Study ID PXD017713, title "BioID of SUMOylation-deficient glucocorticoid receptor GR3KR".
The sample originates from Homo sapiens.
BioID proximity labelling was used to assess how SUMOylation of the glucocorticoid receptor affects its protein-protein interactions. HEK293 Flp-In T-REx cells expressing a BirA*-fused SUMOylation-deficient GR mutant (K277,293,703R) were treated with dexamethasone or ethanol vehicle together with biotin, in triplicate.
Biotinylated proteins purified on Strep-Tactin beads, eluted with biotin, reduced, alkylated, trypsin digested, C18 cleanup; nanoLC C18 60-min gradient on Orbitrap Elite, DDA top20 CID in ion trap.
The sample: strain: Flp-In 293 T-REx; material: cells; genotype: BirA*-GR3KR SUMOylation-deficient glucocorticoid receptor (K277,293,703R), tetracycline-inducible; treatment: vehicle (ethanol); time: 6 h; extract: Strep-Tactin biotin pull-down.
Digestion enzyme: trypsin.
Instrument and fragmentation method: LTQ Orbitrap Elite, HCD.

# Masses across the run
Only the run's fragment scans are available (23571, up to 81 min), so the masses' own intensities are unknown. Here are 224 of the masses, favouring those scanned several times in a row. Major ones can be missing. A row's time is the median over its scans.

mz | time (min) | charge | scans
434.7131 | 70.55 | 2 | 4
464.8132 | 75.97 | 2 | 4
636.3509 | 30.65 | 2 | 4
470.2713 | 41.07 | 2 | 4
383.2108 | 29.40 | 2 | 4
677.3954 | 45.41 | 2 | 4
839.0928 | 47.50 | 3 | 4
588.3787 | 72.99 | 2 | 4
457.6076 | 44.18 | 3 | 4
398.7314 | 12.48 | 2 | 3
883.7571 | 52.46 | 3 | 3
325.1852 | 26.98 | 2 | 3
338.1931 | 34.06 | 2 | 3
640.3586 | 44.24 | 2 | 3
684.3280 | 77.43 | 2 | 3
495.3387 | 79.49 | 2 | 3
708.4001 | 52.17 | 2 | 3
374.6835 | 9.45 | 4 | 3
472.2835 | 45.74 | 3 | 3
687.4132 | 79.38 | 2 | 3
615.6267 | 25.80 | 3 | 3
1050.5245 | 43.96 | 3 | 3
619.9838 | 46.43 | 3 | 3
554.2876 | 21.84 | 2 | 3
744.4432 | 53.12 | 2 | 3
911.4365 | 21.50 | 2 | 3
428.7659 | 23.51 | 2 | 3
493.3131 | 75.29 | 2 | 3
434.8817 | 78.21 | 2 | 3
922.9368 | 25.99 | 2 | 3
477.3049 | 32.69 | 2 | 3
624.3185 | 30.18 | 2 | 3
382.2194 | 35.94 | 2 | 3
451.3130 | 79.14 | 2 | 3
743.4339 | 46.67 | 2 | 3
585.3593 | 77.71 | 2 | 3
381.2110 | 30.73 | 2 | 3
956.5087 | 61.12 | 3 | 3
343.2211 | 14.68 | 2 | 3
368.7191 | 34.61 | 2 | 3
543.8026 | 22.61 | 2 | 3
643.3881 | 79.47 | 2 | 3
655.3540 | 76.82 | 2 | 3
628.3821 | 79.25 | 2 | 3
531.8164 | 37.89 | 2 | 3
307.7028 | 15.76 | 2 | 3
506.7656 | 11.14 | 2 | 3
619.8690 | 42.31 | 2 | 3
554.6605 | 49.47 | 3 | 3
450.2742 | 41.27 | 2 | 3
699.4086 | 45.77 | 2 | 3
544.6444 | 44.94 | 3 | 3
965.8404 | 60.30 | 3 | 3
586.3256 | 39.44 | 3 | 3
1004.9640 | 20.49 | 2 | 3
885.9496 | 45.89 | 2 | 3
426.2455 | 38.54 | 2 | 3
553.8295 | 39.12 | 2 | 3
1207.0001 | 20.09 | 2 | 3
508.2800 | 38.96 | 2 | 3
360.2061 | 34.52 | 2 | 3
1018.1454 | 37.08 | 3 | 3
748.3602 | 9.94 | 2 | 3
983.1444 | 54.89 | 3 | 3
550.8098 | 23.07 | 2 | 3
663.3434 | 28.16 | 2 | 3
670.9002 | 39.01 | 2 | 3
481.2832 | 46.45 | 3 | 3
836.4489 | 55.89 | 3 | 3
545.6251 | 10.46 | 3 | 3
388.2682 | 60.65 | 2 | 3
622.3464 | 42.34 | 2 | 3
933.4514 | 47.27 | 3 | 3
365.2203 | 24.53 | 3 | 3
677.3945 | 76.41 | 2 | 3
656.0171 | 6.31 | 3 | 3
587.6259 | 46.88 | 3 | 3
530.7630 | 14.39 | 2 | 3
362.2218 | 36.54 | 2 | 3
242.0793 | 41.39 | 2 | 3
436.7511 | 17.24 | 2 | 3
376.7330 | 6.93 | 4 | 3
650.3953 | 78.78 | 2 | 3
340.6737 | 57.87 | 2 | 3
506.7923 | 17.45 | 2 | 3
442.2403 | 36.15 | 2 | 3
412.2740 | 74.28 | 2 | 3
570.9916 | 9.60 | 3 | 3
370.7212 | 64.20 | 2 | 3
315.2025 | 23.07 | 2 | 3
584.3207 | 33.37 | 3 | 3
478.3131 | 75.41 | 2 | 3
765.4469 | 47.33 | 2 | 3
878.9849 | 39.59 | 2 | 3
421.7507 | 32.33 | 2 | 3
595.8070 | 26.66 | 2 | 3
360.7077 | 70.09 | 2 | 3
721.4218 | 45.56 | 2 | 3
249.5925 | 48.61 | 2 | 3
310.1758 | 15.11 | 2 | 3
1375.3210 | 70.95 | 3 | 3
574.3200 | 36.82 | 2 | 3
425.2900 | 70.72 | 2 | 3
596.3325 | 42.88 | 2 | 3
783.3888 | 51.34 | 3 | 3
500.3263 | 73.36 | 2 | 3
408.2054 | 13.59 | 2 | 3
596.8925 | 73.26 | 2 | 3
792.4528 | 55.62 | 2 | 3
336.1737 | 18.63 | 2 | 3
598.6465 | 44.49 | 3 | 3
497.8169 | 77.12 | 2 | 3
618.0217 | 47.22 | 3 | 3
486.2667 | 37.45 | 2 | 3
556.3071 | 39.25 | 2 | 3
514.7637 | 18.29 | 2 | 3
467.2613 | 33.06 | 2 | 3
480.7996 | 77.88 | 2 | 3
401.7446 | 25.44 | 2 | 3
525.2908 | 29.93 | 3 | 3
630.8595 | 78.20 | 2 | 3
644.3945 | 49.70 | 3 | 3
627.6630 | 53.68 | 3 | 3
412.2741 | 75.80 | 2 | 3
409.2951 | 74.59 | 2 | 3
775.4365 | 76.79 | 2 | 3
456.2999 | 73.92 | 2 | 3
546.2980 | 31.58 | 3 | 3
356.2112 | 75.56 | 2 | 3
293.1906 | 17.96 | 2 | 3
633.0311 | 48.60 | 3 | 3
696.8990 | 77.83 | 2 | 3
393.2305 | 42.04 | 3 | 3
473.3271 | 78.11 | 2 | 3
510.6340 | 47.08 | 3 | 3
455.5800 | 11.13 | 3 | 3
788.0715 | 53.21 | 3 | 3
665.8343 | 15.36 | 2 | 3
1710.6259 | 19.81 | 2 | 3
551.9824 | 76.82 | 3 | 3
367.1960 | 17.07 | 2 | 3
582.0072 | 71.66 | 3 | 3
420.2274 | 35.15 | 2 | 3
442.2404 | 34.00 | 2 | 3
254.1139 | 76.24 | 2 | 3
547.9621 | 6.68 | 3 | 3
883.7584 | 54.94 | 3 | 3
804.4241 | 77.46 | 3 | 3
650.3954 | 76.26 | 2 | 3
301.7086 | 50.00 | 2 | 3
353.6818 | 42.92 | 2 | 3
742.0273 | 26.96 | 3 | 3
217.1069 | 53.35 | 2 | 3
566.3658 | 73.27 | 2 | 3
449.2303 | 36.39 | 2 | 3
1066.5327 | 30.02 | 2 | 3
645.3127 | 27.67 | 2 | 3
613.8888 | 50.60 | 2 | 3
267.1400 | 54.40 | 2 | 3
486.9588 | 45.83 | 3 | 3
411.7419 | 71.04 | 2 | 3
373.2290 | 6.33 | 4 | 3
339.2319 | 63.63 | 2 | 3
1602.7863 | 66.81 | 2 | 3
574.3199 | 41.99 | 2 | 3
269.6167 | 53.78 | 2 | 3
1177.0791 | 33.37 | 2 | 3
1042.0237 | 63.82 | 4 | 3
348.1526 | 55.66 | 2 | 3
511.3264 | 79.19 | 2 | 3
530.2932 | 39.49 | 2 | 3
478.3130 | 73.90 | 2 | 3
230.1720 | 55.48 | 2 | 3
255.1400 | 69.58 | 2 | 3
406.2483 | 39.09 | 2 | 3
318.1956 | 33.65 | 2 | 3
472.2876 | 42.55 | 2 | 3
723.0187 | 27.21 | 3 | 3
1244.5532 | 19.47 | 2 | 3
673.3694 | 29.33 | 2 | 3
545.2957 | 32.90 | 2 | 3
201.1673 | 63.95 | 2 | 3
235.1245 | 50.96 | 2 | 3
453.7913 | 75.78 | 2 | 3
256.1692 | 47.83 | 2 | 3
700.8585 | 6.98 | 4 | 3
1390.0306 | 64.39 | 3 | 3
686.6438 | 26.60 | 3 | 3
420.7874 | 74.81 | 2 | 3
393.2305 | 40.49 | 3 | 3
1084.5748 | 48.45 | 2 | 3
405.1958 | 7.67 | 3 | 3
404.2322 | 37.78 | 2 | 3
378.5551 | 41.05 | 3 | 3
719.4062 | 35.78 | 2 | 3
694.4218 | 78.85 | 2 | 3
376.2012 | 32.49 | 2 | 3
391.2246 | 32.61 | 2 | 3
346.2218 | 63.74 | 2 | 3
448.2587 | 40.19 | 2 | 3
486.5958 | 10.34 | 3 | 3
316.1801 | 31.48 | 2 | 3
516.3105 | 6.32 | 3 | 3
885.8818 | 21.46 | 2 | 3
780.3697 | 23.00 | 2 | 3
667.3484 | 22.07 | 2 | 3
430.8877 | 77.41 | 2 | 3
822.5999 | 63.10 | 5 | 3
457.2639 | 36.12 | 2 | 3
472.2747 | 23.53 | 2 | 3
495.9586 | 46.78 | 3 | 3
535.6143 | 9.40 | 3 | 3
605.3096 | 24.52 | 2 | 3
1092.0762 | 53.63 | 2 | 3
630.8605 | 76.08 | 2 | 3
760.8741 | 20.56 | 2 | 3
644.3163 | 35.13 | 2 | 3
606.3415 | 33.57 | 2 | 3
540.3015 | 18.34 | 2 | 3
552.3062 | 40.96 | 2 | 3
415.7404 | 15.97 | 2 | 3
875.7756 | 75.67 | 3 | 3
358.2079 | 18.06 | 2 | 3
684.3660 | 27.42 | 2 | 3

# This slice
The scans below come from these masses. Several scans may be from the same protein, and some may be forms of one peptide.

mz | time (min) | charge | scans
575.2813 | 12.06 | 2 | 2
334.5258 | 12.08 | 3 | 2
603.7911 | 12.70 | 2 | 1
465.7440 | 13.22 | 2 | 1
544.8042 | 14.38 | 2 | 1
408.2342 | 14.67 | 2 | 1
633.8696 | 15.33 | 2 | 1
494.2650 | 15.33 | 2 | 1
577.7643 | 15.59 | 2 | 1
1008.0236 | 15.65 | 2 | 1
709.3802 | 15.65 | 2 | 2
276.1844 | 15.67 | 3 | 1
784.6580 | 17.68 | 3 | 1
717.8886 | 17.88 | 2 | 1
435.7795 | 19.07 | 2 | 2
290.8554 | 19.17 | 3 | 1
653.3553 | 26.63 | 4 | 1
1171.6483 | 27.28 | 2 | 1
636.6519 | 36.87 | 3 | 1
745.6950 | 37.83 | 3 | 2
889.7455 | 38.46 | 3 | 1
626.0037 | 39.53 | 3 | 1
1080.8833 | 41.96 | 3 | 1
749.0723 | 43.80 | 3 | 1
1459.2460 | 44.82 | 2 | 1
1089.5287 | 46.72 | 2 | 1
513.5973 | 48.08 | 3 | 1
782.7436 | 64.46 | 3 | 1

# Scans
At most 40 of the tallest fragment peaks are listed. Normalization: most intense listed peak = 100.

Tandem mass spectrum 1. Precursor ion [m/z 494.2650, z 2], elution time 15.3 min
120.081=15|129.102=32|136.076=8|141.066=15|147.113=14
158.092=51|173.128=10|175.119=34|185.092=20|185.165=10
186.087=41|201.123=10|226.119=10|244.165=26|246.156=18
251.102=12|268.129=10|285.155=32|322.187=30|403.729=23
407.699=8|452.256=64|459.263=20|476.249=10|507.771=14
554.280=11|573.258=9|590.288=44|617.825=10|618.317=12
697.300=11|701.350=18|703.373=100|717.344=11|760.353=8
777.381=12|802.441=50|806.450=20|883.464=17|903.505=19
Call: NAVLNTEAR (confident, 99%)
Fragment annotation: y6 (703.373) | a2 (158.092) | y7 (802.441) | y5 (590.288) | b2 (186.087) | y1 (175.119) | b3 (285.155) | y2 (246.156) | y4 (476.249) | b3-17 (268.129) | y5-17 (573.258)

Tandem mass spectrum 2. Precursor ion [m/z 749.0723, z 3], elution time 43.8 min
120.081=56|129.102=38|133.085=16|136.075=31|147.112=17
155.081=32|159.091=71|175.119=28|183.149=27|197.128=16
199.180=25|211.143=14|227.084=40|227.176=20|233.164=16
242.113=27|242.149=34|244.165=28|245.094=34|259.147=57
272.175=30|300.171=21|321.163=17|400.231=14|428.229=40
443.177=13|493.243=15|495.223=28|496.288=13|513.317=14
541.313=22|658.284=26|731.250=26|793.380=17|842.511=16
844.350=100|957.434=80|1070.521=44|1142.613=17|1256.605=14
Call: SVKIYRGALWILGEYC(+57.02)STK isolated at M+1 (fairly confident, 90%)
Fragment annotation: y7 (844.350) | y8 (957.434) | immonium W (159.091) | y9 (1070.521) | internal GALW (428.229) | y1-18 (129.102) | internal GAL (242.149) | immonium Y (136.075) | y4 (495.223) | y5 (658.284) | y1 (147.112) | y10 (1256.605)

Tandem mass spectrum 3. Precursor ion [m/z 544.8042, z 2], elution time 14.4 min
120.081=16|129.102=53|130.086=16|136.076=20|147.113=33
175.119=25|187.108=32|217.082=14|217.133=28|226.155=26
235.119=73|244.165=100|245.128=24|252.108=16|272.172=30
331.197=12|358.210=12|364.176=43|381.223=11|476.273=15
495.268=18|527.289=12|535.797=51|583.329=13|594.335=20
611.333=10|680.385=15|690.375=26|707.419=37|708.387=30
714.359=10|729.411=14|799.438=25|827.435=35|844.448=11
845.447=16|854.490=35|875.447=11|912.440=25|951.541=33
Call: HPFIVNHPK (confident, 99%)
Fragment annotation: y2 (244.165) | b2 (235.119) | y1-18 (129.102) | p-18^2+ (535.797) | b3-18 (364.176) | y6 (707.419) | b7-18 (827.435) | y7 (854.490) | y1 (147.113) | y8 (951.541) | b6 (708.387) | internal PF-28 (217.133) | y2-18 (226.155) | b6-18 (690.375) | internal PF (245.128) | b5 (594.335) | b4 (495.268) | y1-17 (130.086) | b7 (845.447) | immonium F (120.081) | internal NH (252.108) | y8^2+ (476.273) | a6 (680.385) | internal PFI (358.210) | y3 (381.223)

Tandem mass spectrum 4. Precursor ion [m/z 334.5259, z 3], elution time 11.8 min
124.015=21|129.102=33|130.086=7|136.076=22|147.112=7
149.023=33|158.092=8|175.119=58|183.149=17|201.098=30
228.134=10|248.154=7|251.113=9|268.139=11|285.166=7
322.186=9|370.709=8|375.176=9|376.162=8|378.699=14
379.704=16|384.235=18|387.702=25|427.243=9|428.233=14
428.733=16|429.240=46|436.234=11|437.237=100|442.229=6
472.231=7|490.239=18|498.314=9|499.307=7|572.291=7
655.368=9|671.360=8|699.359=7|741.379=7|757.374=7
Call: KEPSDKAVK (fairly confident, 90%)
Fragment annotation: y8^2+ (437.237) | y1-18 (129.102) | b8^2+ (428.233) | b7^2+ (378.699) | y1-17 (130.086) | y1 (147.112) | b4 (442.229)

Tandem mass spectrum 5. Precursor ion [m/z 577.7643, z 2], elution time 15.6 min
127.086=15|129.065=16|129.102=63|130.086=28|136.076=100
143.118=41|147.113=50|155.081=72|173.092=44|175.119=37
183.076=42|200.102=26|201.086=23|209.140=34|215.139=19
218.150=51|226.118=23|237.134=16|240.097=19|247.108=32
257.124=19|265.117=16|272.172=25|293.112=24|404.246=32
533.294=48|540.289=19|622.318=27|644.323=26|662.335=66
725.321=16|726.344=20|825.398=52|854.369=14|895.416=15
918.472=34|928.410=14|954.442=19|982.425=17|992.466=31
Call: EAEYEESVAK (confident, 99%)
Fragment annotation: immonium Y (136.076) | y6 (662.335) | y1-18 (129.102) | y7 (825.398) | y2 (218.150) | y1 (147.113) | y5 (533.294) | a2 (173.092) | b2-18 (183.076) | y4 (404.246) | y1-17 (130.086) | y6-18 (644.323) | internal EY (293.112) | b2 (201.086) | y8 (954.442) | internal EY-28 (265.117)

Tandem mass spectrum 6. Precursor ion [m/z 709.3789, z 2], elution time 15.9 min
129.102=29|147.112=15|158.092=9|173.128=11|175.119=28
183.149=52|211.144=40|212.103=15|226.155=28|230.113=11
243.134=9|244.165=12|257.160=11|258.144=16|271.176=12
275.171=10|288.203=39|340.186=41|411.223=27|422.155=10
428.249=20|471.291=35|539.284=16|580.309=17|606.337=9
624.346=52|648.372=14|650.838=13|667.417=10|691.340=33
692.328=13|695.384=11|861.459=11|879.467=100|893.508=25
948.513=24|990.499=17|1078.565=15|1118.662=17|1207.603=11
Call: PLEAQPSAPGHSVK (fairly confident, 90%)
Fragment annotation: y9 (879.467) | a2 (183.149) | y6 (624.346) | b3 (340.186) | b2 (211.144) | y1-18 (129.102) | b4 (411.223) | y10-17 (990.499) | b5 (539.284) | y11 (1078.565) | y1 (147.112) | y7 (695.384) | y12 (1207.603) | y9-18 (861.459) | y6-18 (606.337) | internal LE (243.134)

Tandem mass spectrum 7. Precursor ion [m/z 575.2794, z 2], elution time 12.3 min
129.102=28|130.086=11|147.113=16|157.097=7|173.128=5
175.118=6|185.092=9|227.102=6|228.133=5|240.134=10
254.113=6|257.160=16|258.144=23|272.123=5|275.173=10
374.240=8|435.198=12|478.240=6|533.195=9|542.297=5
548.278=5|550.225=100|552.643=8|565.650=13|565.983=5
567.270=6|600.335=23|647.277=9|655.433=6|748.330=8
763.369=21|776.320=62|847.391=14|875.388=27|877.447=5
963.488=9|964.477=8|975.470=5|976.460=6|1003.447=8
Call: RYDDPEVQK (confident, 99%)
Fragment annotation: b4 (550.225) | b6 (776.320) | y1-18 (129.102) | b7 (875.388) | y5 (600.335) | y2-17 (258.144) | y1 (147.113) | y2-18 (257.160) | a7 (847.391) | b3 (435.198) | y1-17 (130.086) | y2 (275.173) | b4-17 (533.195) | b5 (647.277) | b8 (1003.447) | y3 (374.240) | a6 (748.330) | internal PE (227.102) | internal VQ (228.133)

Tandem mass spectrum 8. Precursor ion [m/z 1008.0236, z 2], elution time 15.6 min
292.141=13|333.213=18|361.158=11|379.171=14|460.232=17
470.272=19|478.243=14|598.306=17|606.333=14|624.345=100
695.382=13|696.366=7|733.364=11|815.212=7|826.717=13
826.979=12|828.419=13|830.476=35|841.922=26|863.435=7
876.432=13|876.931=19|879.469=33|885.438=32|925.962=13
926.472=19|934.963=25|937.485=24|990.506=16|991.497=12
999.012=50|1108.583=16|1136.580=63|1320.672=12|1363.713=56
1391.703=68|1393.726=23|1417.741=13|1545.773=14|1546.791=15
Relative to scan 6, this peptide measures about 597.29 Da heavier. Shared peaks include scan 6's y6, y7 and y9. Shifted by that mass: scan 6's b3 to 937.485 (b8 here), b5 to 1136.580 (b10 here).
Call: GQQQRPLEAQPSAPGHSVK (confident, 99%)
Fragment annotation: y6 (624.345) | b13 (1391.703) | b10 (1136.580) | a13 (1363.713) | p-18^2+ (999.012) | y9 (879.469) | b17^2+ (885.438) | b16^2+ (841.922) | b8 (937.485) | b17-17^2+ (876.931) | y4 (470.272) | y3 (333.213) | b5 (598.306) | b9-18 (990.506) | a10 (1108.583) | b15 (1545.773) | internal PGHS (379.171) | internal PGHSV (478.243) | y6-18 (606.333) | y7 (695.382) | b18-18^2+ (925.962) | y14 (1417.741) | internal PGH (292.141) | b17-18^2+ (876.432) | b9-17 (991.497) | b12 (1320.672)

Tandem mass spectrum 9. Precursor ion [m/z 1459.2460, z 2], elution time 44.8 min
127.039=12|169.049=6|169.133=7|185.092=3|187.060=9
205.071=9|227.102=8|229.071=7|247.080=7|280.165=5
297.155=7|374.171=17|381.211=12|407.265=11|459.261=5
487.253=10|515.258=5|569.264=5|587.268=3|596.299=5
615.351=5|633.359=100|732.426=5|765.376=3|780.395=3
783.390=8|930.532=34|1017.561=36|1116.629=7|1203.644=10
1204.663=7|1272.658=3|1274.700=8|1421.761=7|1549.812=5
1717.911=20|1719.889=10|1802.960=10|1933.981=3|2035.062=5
Call: VSESPSPVTTNTPAQFASVSPTVPEFLK (fairly confident, 90%)
Fragment annotation: y5 (633.359) | y9 (1017.561) | y8 (930.532) | y16 (1717.911) | internal PEF (374.171) | internal PSPV (381.211) | y3 (407.265) | y11 (1203.644) | internal PEFL (487.253) | internal PE (227.102) | y12 (1274.700) | b8 (783.390) | internal PAQ (297.155) | y10 (1116.629) | y13 (1421.761) | y14 (1549.812) | y6 (732.426) | internal PAQFA (515.258) | b6-18 (569.264) | y5-18 (615.351) | internal SP (185.092) | b8-18 (765.376) | b6 (587.268)

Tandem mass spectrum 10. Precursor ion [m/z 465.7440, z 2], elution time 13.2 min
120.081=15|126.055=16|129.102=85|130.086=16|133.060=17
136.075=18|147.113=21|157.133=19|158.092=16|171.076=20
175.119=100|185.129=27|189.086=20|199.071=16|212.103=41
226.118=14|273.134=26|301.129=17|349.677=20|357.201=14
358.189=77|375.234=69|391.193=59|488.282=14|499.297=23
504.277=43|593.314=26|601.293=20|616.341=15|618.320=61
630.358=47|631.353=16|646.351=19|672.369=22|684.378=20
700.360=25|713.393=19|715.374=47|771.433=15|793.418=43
Call: HYLEAAAR (fairly confident, 90%)
Fragment annotation: y1 (175.119) | y6 (630.358) | y7 (793.418) | a2 (273.134) | immonium Y (136.075) | b2 (301.129) | y1-17 (158.092)

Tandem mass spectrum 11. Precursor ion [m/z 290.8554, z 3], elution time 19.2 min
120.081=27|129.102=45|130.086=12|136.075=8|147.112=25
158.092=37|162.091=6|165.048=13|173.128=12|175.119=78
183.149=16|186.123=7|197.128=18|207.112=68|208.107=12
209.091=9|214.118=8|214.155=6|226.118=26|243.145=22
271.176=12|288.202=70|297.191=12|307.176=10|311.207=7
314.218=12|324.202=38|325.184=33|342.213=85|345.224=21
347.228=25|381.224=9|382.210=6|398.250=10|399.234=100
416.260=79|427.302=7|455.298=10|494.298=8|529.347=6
Call: KNVLQLR (confident, 99%)
Fragment annotation: y3-17 (399.234) | b3 (342.213) | y3 (416.260) | y1 (175.119) | y2 (288.202) | b3-18 (324.202) | y1-17 (158.092) | b3-17 (325.184) | b2-17 (226.118) | b2 (243.145) | a3 (314.218) | y2-17 (271.176) | b4 (455.298) | y3-18 (398.250) | internal NV (214.118) | a4 (427.302) | internal NV-28 (186.123) | y4 (529.347)

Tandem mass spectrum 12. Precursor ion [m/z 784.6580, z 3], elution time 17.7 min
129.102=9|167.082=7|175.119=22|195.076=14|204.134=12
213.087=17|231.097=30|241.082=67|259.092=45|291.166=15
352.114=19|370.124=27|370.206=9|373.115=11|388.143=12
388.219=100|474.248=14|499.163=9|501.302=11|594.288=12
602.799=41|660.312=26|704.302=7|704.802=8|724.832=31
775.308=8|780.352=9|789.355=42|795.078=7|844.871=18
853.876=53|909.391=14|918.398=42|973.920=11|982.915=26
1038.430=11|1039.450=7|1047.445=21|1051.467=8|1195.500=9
Call: EEEEEEEEDQEGDRETTIR (confident, 99%)
Fragment annotation: b2-18 (241.082) | y14^2+ (853.876) | b2 (259.092) | y13^2+ (789.355) | y15^2+ (918.398) | y10^2+ (602.799) | y12^2+ (724.832) | a2 (231.097) | b3-18 (370.124) | y16^2+ (982.915) | y11^2+ (660.312) | y1 (175.119) | y17^2+ (1047.445) | y14-18^2+ (844.871) | y15-18^2+ (909.391) | y8^2+ (474.248) | y10-17^2+ (594.288) | y16-18^2+ (973.920) | y17-18^2+ (1038.430) | y13-18^2+ (780.352) | b4-18 (499.163)

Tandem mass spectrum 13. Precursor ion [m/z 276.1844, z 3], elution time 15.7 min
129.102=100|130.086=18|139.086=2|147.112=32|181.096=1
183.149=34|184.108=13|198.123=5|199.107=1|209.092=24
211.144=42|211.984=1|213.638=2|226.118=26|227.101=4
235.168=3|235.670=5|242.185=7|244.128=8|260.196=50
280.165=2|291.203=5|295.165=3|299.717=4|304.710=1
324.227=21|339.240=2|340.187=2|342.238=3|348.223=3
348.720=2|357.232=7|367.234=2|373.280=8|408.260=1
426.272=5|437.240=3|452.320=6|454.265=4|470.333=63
Call: IDKPILK (confident, 99%)
Fragment annotation: y1-18 (129.102) | y4 (470.333) | y2 (260.196) | y1 (147.112) | internal PIL (324.227) | y1-17 (130.086) | y3 (373.280) | y2-18 (242.185) | y6^2+ (357.232) | y4-18 (452.320) | y5-17^2+ (291.203) | a4 (426.272) | y4^2+ (235.670) | y5^2+ (299.717) | b4 (454.265) | b4-17 (437.240) | y6-18^2+ (348.223) | y6-17^2+ (348.720) | b3-17 (340.187) | internal KPI (339.240)

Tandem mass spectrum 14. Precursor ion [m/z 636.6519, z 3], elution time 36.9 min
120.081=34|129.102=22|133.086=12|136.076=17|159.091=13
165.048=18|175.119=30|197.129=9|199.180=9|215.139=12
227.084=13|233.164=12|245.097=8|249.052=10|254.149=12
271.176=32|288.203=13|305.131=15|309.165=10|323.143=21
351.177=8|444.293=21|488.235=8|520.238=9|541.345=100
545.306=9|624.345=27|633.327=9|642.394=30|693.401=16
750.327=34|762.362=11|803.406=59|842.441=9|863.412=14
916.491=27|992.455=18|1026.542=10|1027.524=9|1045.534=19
Call: SFAFILYTTTWQC(+57.02)LR isolated at M+1 (leaning, 65%) or something else (doubtful, 35%)
Fragment annotation: immonium F (120.081) | y2-17 (271.176) | y1 (175.119) | immonium Y (136.076) | y6 (863.412) | y2 (288.203) | immonium W (159.091) | y5 (762.362) | b9-18 (1026.542) | b7 (842.441)

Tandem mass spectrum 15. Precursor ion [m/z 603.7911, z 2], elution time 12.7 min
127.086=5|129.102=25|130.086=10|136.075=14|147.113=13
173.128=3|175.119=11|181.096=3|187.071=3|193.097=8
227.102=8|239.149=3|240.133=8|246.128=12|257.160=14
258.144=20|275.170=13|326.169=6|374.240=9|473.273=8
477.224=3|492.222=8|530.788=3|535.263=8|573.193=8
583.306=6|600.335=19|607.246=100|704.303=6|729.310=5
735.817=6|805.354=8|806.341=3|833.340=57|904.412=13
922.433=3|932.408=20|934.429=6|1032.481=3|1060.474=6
Relative to scan 7, the neutral mass is about 57.02 Da heavier. The peaks in common include scan 7's y1, y2, y3 and y5. Shifted by that mass: that scan's b3 to 492.222, b4 to 607.246, b5 to 704.303, b6 to 833.340, b7 to 932.408.
Call: (+57.02)-RYDDPEVQK (leaning, 65%) or RYD(+57.02)DPEVQK (doubtful, 5%) or something else (doubtful, 30%)
Fragment annotation (best match): b4 (607.246) | b6 (833.340) | y1-18 (129.102) | y2-17 (258.144) | b7 (932.408) | y5 (600.335) | y2-18 (257.160) | immonium Y (136.075) | y1 (147.113) | a7 (904.412) | y2 (275.170) | y1-17 (130.086) | y3 (374.240) | b3 (492.222) | internal PE (227.102) | b5 (704.303) | b8 (1060.474) | y5-17 (583.306) | internal PEV (326.169) | a8 (1032.481)

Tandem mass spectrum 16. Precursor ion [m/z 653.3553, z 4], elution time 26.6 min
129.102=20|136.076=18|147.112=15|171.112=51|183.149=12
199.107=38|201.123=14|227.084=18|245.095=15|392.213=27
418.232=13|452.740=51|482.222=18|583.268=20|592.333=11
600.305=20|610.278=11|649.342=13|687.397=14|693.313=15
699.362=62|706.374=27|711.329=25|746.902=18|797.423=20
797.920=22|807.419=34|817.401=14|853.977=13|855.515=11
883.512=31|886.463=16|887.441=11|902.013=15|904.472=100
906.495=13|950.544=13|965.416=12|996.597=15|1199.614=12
Call: TPPTADQPPPRPAAPVLPTNTVSSAK (fairly confident, 90%)
Fragment annotation: y9 (904.472) | b14^2+ (699.362) | y9^2+ (452.740) | a2 (171.112) | b2 (199.107) | y8 (807.419) | y7 (706.374) | y4 (392.213) | b7 (711.329) | b16^2+ isotope (797.920) | b16^2+ (797.423) | b6 (583.268) | y1-18 (129.102) | internal PPTAD (482.222) | y9-18 (886.463) | y1 (147.112) | b7-18 (693.313) | y18^2+ (902.013) | y2-17 (201.123) | y19^2+ (950.544) | y6 (592.333) | internal PPTADQ (610.278)

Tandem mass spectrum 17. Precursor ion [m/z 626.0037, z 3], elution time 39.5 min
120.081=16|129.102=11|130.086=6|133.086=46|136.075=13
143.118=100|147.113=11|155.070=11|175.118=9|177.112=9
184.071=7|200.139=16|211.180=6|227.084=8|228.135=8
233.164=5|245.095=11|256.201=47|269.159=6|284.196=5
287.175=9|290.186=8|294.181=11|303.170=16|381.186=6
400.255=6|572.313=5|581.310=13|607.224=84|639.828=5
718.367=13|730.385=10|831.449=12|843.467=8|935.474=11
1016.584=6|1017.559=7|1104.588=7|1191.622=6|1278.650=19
Call: (+57.02)-ILGSGISSSSVLHGMVFK (leaning, 70%) or something else (doubtful, 30%)
Fragment annotation: a1 (143.118) | a2 (256.201) | y12 (1278.650) | immonium F (120.081) | y6 (718.367) | y5 (581.310) | y7 (831.449) | y1-18 (129.102) | y2 (294.181) | y1 (147.113) | y9 (1017.559) | y10 (1104.588) | y11 (1191.622) | y1-17 (130.086) | y12^2+ (639.828) | b2 (284.196)

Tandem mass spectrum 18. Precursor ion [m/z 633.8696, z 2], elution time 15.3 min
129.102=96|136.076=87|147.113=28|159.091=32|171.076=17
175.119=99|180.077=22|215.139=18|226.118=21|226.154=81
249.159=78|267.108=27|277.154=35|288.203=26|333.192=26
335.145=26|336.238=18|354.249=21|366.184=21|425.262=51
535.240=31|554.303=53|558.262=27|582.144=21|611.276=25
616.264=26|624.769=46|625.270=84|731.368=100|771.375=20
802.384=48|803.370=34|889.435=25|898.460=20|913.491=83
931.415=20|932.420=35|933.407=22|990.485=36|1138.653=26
Call: KPKPQINQWK (confident, 98%)
Fragment annotation: y1-18 (129.102) | y7 (913.491) | b2 (226.154) | immonium W (159.091) | y1 (147.113) | y4-17 (558.262) | y2 (333.192) | b3 (354.249) | b3-18 (336.238)

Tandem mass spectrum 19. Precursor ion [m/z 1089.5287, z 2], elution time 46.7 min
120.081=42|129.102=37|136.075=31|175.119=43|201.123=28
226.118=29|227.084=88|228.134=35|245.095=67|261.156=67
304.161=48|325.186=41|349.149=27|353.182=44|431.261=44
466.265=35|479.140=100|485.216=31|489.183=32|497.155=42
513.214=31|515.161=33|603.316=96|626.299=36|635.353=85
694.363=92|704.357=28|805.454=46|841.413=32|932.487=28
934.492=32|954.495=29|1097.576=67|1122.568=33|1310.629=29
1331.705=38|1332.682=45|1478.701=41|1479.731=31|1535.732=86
Call: GIGMGNIGPAGMGMEGIGFGINK (fairly confident, 90%)
Fragment annotation: y16 (1535.732) | y6 (635.353) | y2 (261.156) | y8 (805.454) | y4 (431.261) | immonium F (120.081) | y15 (1478.701) | y1-18 (129.102) | b7-17 (626.299) | b3 (228.134) | y11 (1122.568) | y9 (934.492) | b6-17 (513.214) | y13 (1310.629) | internal GPA (226.118)

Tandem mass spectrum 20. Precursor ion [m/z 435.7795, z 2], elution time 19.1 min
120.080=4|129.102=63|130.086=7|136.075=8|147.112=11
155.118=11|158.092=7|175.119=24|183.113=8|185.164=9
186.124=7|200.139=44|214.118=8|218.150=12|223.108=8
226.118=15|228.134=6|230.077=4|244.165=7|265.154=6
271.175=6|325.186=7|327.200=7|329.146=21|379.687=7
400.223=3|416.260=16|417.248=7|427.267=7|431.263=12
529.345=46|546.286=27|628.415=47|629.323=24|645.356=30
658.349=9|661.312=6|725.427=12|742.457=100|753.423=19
The same neutral mass as scan 11, at another charge and at about the same time. Shared peaks include that scan's y1, y3 and y4.
Call: KNVLQLR (confident, 99%)
Fragment annotation: y6 (742.457) | y5 (628.415) | y4 (529.345) | y1 (175.119) | y3 (416.260) | b2-17 (226.118) | y6-17 (725.427) | internal NV (214.118) | y1-17 (158.092) | internal NVL (327.200) | b3-17 (325.186) | p-17^2+ (427.267) | internal NV-28 (186.124) | y2-17 (271.175)

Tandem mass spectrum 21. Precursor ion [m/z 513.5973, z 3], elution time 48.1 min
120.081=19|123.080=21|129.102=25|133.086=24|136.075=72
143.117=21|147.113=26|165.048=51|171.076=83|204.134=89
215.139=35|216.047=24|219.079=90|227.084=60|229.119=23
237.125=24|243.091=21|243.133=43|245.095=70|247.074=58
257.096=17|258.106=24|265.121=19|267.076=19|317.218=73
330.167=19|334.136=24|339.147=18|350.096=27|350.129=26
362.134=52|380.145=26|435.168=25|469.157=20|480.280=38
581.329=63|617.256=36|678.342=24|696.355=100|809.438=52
Call: DMLEAGILDTYLGK (confident, 99%)
Fragment annotation: y6 (696.355) | a2 (219.079) | y2 (204.134) | y3 (317.218) | immonium Y (136.075) | y5 (581.329) | b2 (247.074) | internal DTY-18 (362.134) | y7 (809.438) | internal LE (243.133) | y4 (480.280) | b6 (617.256) | internal LE-28 (215.139) | y1 (147.113) | internal DTY (380.145) | y1-18 (129.102) | internal EAG (258.106) | y6-18 (678.342) | internal LD (229.119) | internal LDT (330.167)

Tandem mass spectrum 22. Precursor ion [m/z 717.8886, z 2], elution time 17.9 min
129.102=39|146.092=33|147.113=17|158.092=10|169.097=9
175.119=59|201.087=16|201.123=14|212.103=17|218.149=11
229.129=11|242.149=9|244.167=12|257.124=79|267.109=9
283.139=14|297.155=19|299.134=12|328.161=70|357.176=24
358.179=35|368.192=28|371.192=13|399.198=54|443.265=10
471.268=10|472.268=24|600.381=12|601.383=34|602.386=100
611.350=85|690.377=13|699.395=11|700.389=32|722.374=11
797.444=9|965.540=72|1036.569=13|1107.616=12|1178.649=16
Call: (+57.02)-AQAAAPASVPAQAPK (leaning, 75%) or something else (doubtful, 25%)
Fragment annotation: y6 (611.350) | b2 (257.124) | y10 (965.540) | b3 (328.161) | b4 (399.198) | y1-18 (129.102) | internal PAQA (368.192) | internal PAQ (297.155) | y1 (147.113) | y13 (1178.649) | y11 (1036.569) | y2 (244.167) | y12 (1107.616) | a2 (229.129) | y4 (443.265) | y8 (797.444) | internal AP (169.097)

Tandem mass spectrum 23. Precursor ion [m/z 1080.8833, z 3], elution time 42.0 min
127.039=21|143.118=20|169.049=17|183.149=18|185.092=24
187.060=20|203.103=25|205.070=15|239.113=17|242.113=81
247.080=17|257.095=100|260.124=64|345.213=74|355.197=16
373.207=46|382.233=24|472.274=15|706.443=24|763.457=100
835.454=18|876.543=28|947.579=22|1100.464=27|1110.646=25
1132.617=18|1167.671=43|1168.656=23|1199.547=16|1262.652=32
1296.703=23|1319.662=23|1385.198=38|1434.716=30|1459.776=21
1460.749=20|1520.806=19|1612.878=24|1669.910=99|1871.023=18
Call: TTGIVMDSGDGVTHTVPIYEGYALPH(+57.02)AILR (doubtful, 35%) or something else (leaning, 65%)
Fragment annotation: y6 (763.457) | y14 (1669.910) | b3-18 (242.113) | a4 (345.213) | b3 (260.124) | b4 (373.207) | y10 (1167.671) | y25^2+ (1385.198) | y26^2+ (1434.716) | y7 (876.543) | y9 (1110.646) | b2 (203.103) | b2-18 (185.092) | y6^2+ (382.233) | y24^2+ (1319.662) | y11 (1296.703) | y8 (947.579) | y12 (1459.776) | y20^2+ (1132.617) | y14^2+ (835.454) | internal TH (239.113) | b4-18 (355.197) | b5 (472.274)

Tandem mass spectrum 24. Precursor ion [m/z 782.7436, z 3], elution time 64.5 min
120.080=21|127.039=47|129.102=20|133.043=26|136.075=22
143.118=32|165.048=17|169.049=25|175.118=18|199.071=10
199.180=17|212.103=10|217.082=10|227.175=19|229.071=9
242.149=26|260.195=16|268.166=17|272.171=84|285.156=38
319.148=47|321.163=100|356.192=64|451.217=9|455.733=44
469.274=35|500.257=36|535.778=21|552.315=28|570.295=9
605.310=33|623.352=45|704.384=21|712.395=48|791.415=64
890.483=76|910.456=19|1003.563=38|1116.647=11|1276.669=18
Call: (+57.02)-INALTAASEAAC(+57.02)LIVSVDETIK (leaning, 70%) or something else (doubtful, 30%)
Fragment annotation: y8 (890.483) | b3 (356.192) | y7 (791.415) | b7 (712.395) | b6-18 (623.352) | b2 (285.156) | y9 (1003.563) | b4 (469.274) | y5 (605.310) | a1 (143.118) | b5-18 (552.315) | immonium C(cam) (133.043) | y6 (704.384) | y1-18 (129.102) | internal LI (227.175) | b9-18 (910.456) | y11 (1276.669) | internal LI-28 (199.180) | y2 (260.195) | y10 (1116.647) | internal SE (217.082) | internal SE-18 (199.071)

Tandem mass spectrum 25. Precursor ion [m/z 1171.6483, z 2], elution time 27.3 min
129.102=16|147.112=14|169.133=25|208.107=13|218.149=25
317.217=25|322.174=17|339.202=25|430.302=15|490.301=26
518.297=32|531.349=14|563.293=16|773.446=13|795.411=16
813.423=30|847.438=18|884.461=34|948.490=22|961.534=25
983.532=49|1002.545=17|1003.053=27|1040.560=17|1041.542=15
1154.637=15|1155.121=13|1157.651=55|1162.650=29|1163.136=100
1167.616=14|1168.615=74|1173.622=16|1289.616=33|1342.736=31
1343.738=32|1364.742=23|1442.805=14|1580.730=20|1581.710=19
Call: QPIPVASHAVGQPVSTGGQTLVAK (fairly confident, 90%)
Fragment annotation: p-17^2+ (1163.136) | b12-17 (1168.615) | y12 (1157.651) | b10-17 (983.532) | b9-17 (884.461) | b5-17 (518.297) | y14 isotope (1343.738) | y14 (1342.736) | b8-17 (813.423) | y21^2+ isotope (1003.053) | y10 (961.534) | y2 (218.149) | y3 (317.217) | b3 (339.202) | b20-17^2+ (948.490) | b3-17 (322.174) | y21^2+ (1002.545) | internal PVASHA (563.293) | y1-18 (129.102) | y4 (430.302) | y1 (147.112) | b12-18 (1167.616) | y5 (531.349) | b2-18 (208.107) | y8 (773.446)

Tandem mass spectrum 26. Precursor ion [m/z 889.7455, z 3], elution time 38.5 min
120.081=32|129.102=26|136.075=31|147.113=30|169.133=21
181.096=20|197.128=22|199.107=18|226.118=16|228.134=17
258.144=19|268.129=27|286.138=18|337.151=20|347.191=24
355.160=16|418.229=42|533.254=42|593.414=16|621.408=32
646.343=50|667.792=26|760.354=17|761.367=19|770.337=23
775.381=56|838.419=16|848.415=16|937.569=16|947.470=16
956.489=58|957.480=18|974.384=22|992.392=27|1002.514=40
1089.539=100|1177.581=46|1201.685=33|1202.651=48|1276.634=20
Call: MTNNEDSLSPTSSTLSNLELDAAEK (fairly confident, 90%)
Fragment annotation: y10 (1089.539) | y7 (775.381) | y6 (646.343) | y4 (418.229) | y5 (533.254) | y9 (1002.514) | y1 (147.113) | internal SPT-18 (268.129) | b9 (992.392) | y1-18 (129.102) | y3 (347.191) | b9-18 (974.384) | internal PT-18 (181.096) | y2-18 (258.144) | internal SPT (286.138) | internal PT (199.107) | internal NL (228.134) | y16^2+ (838.419)

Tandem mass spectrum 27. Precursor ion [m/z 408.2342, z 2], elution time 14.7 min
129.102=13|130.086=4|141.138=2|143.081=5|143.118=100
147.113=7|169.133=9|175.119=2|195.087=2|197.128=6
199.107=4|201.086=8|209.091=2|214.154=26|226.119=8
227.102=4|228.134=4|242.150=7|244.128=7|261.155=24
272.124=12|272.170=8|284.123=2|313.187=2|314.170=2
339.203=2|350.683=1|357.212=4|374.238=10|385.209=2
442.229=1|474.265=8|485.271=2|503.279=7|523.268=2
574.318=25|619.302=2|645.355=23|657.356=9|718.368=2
Call: QLAELNK (confident, 99%)
Fragment annotation: a2 (214.154) | y5 (574.318) | y2 (261.155) | y1-18 (129.102) | y3 (374.238) | y1 (147.113) | y4 (503.279) | y2-17 (244.128) | b2 (242.150) | y3-17 (357.212) | y1-17 (130.086) | internal LAE (314.170) | y4-18 (485.271) | b3 (313.187) | b4 (442.229)

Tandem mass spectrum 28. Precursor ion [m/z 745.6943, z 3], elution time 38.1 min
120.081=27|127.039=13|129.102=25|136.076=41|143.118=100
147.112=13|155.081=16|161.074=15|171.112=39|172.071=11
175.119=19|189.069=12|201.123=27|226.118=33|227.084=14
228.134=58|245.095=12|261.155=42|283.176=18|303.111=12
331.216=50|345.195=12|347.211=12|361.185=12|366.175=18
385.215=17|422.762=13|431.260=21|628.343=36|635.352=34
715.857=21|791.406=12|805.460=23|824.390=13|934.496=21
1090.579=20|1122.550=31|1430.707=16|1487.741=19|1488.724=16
Call: none found

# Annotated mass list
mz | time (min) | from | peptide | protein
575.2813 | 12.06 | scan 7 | RYDDPEVQK | HSPA9
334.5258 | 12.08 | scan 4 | KEPSDKAVK | MATR3
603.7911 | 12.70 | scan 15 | (+57.02)-RYDDPEVQK (uncertain) | HSPA9, if the peptide is right
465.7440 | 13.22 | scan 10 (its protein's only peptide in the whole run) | HYLEAAAR | C18orf21 (rests on one peptide)
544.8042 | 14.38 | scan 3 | HPFIVNHPK | ADAR
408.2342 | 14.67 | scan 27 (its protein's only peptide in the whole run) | QLAELNK | UBE2G1 (rests on one peptide)
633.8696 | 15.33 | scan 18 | KPKPQINQWK | RBM28
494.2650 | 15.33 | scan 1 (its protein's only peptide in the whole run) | NAVLNTEAR | NCLN (rests on one peptide)
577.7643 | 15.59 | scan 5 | EAEYEESVAK | WDR3
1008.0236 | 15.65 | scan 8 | GQQQRPLEAQPSAPGHSVK | MRTFB
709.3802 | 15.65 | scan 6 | PLEAQPSAPGHSVK | MRTFB
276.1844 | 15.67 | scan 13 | IDKPILK | RPL8 (or a close relative)
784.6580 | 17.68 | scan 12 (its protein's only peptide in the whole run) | EEEEEEEEDQEGDRETTIR | PWP2 (rests on one peptide)
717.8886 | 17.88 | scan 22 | (+57.02)-AQAAAPASVPAQAPK (uncertain) | RPL29, if the peptide is right
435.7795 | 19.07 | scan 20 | KNVLQLR | a variant or close relative of MRTFB
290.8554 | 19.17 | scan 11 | KNVLQLR | a variant or close relative of MRTFB
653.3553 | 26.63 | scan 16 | TPPTADQPPPRPAAPVLPTNTVSSAK | MRTFB
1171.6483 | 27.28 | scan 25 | QPIPVASHAVGQPVSTGGQTLVAK | MRTFB
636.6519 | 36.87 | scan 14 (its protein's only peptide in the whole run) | SFAFILYTTTWQC(+57.02)LR isolated at M+1 (uncertain) | SLCO3A1, if the peptide is right (rests on one peptide)
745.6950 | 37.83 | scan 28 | unknown | -
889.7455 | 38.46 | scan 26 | MTNNEDSLSPTSSTLSNLELDAAEK | MRTFB
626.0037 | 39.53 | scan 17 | (+57.02)-ILGSGISSSSVLHGMVFK (uncertain) | CCT8, if the peptide is right
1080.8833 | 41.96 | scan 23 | TTGIVMDSGDGVTHTVPIYEGYALPH(+57.02)AILR (only a guess) | ACTG1 (or a close relative), if the peptide is right
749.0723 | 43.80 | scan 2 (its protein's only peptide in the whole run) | SVKIYRGALWILGEYC(+57.02)STK isolated at M+1 | COPB1 (rests on one peptide)
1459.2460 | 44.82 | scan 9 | VSESPSPVTTNTPAQFASVSPTVPEFLK | MRTFB
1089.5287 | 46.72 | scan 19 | GIGMGNIGPAGMGMEGIGFGINK | HNRNPM
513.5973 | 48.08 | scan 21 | DMLEAGILDTYLGK | CCT8
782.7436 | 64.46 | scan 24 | (+57.02)-INALTAASEAAC(+57.02)LIVSVDETIK (uncertain) | CCT7, if the peptide is right

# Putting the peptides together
- Scans 6, 8, 9, 11, 16, 20, 25 and 26: 7 peptides of Myocardin-related transcription factor B (MRTFB, Q9ULH7) or of its close relatives.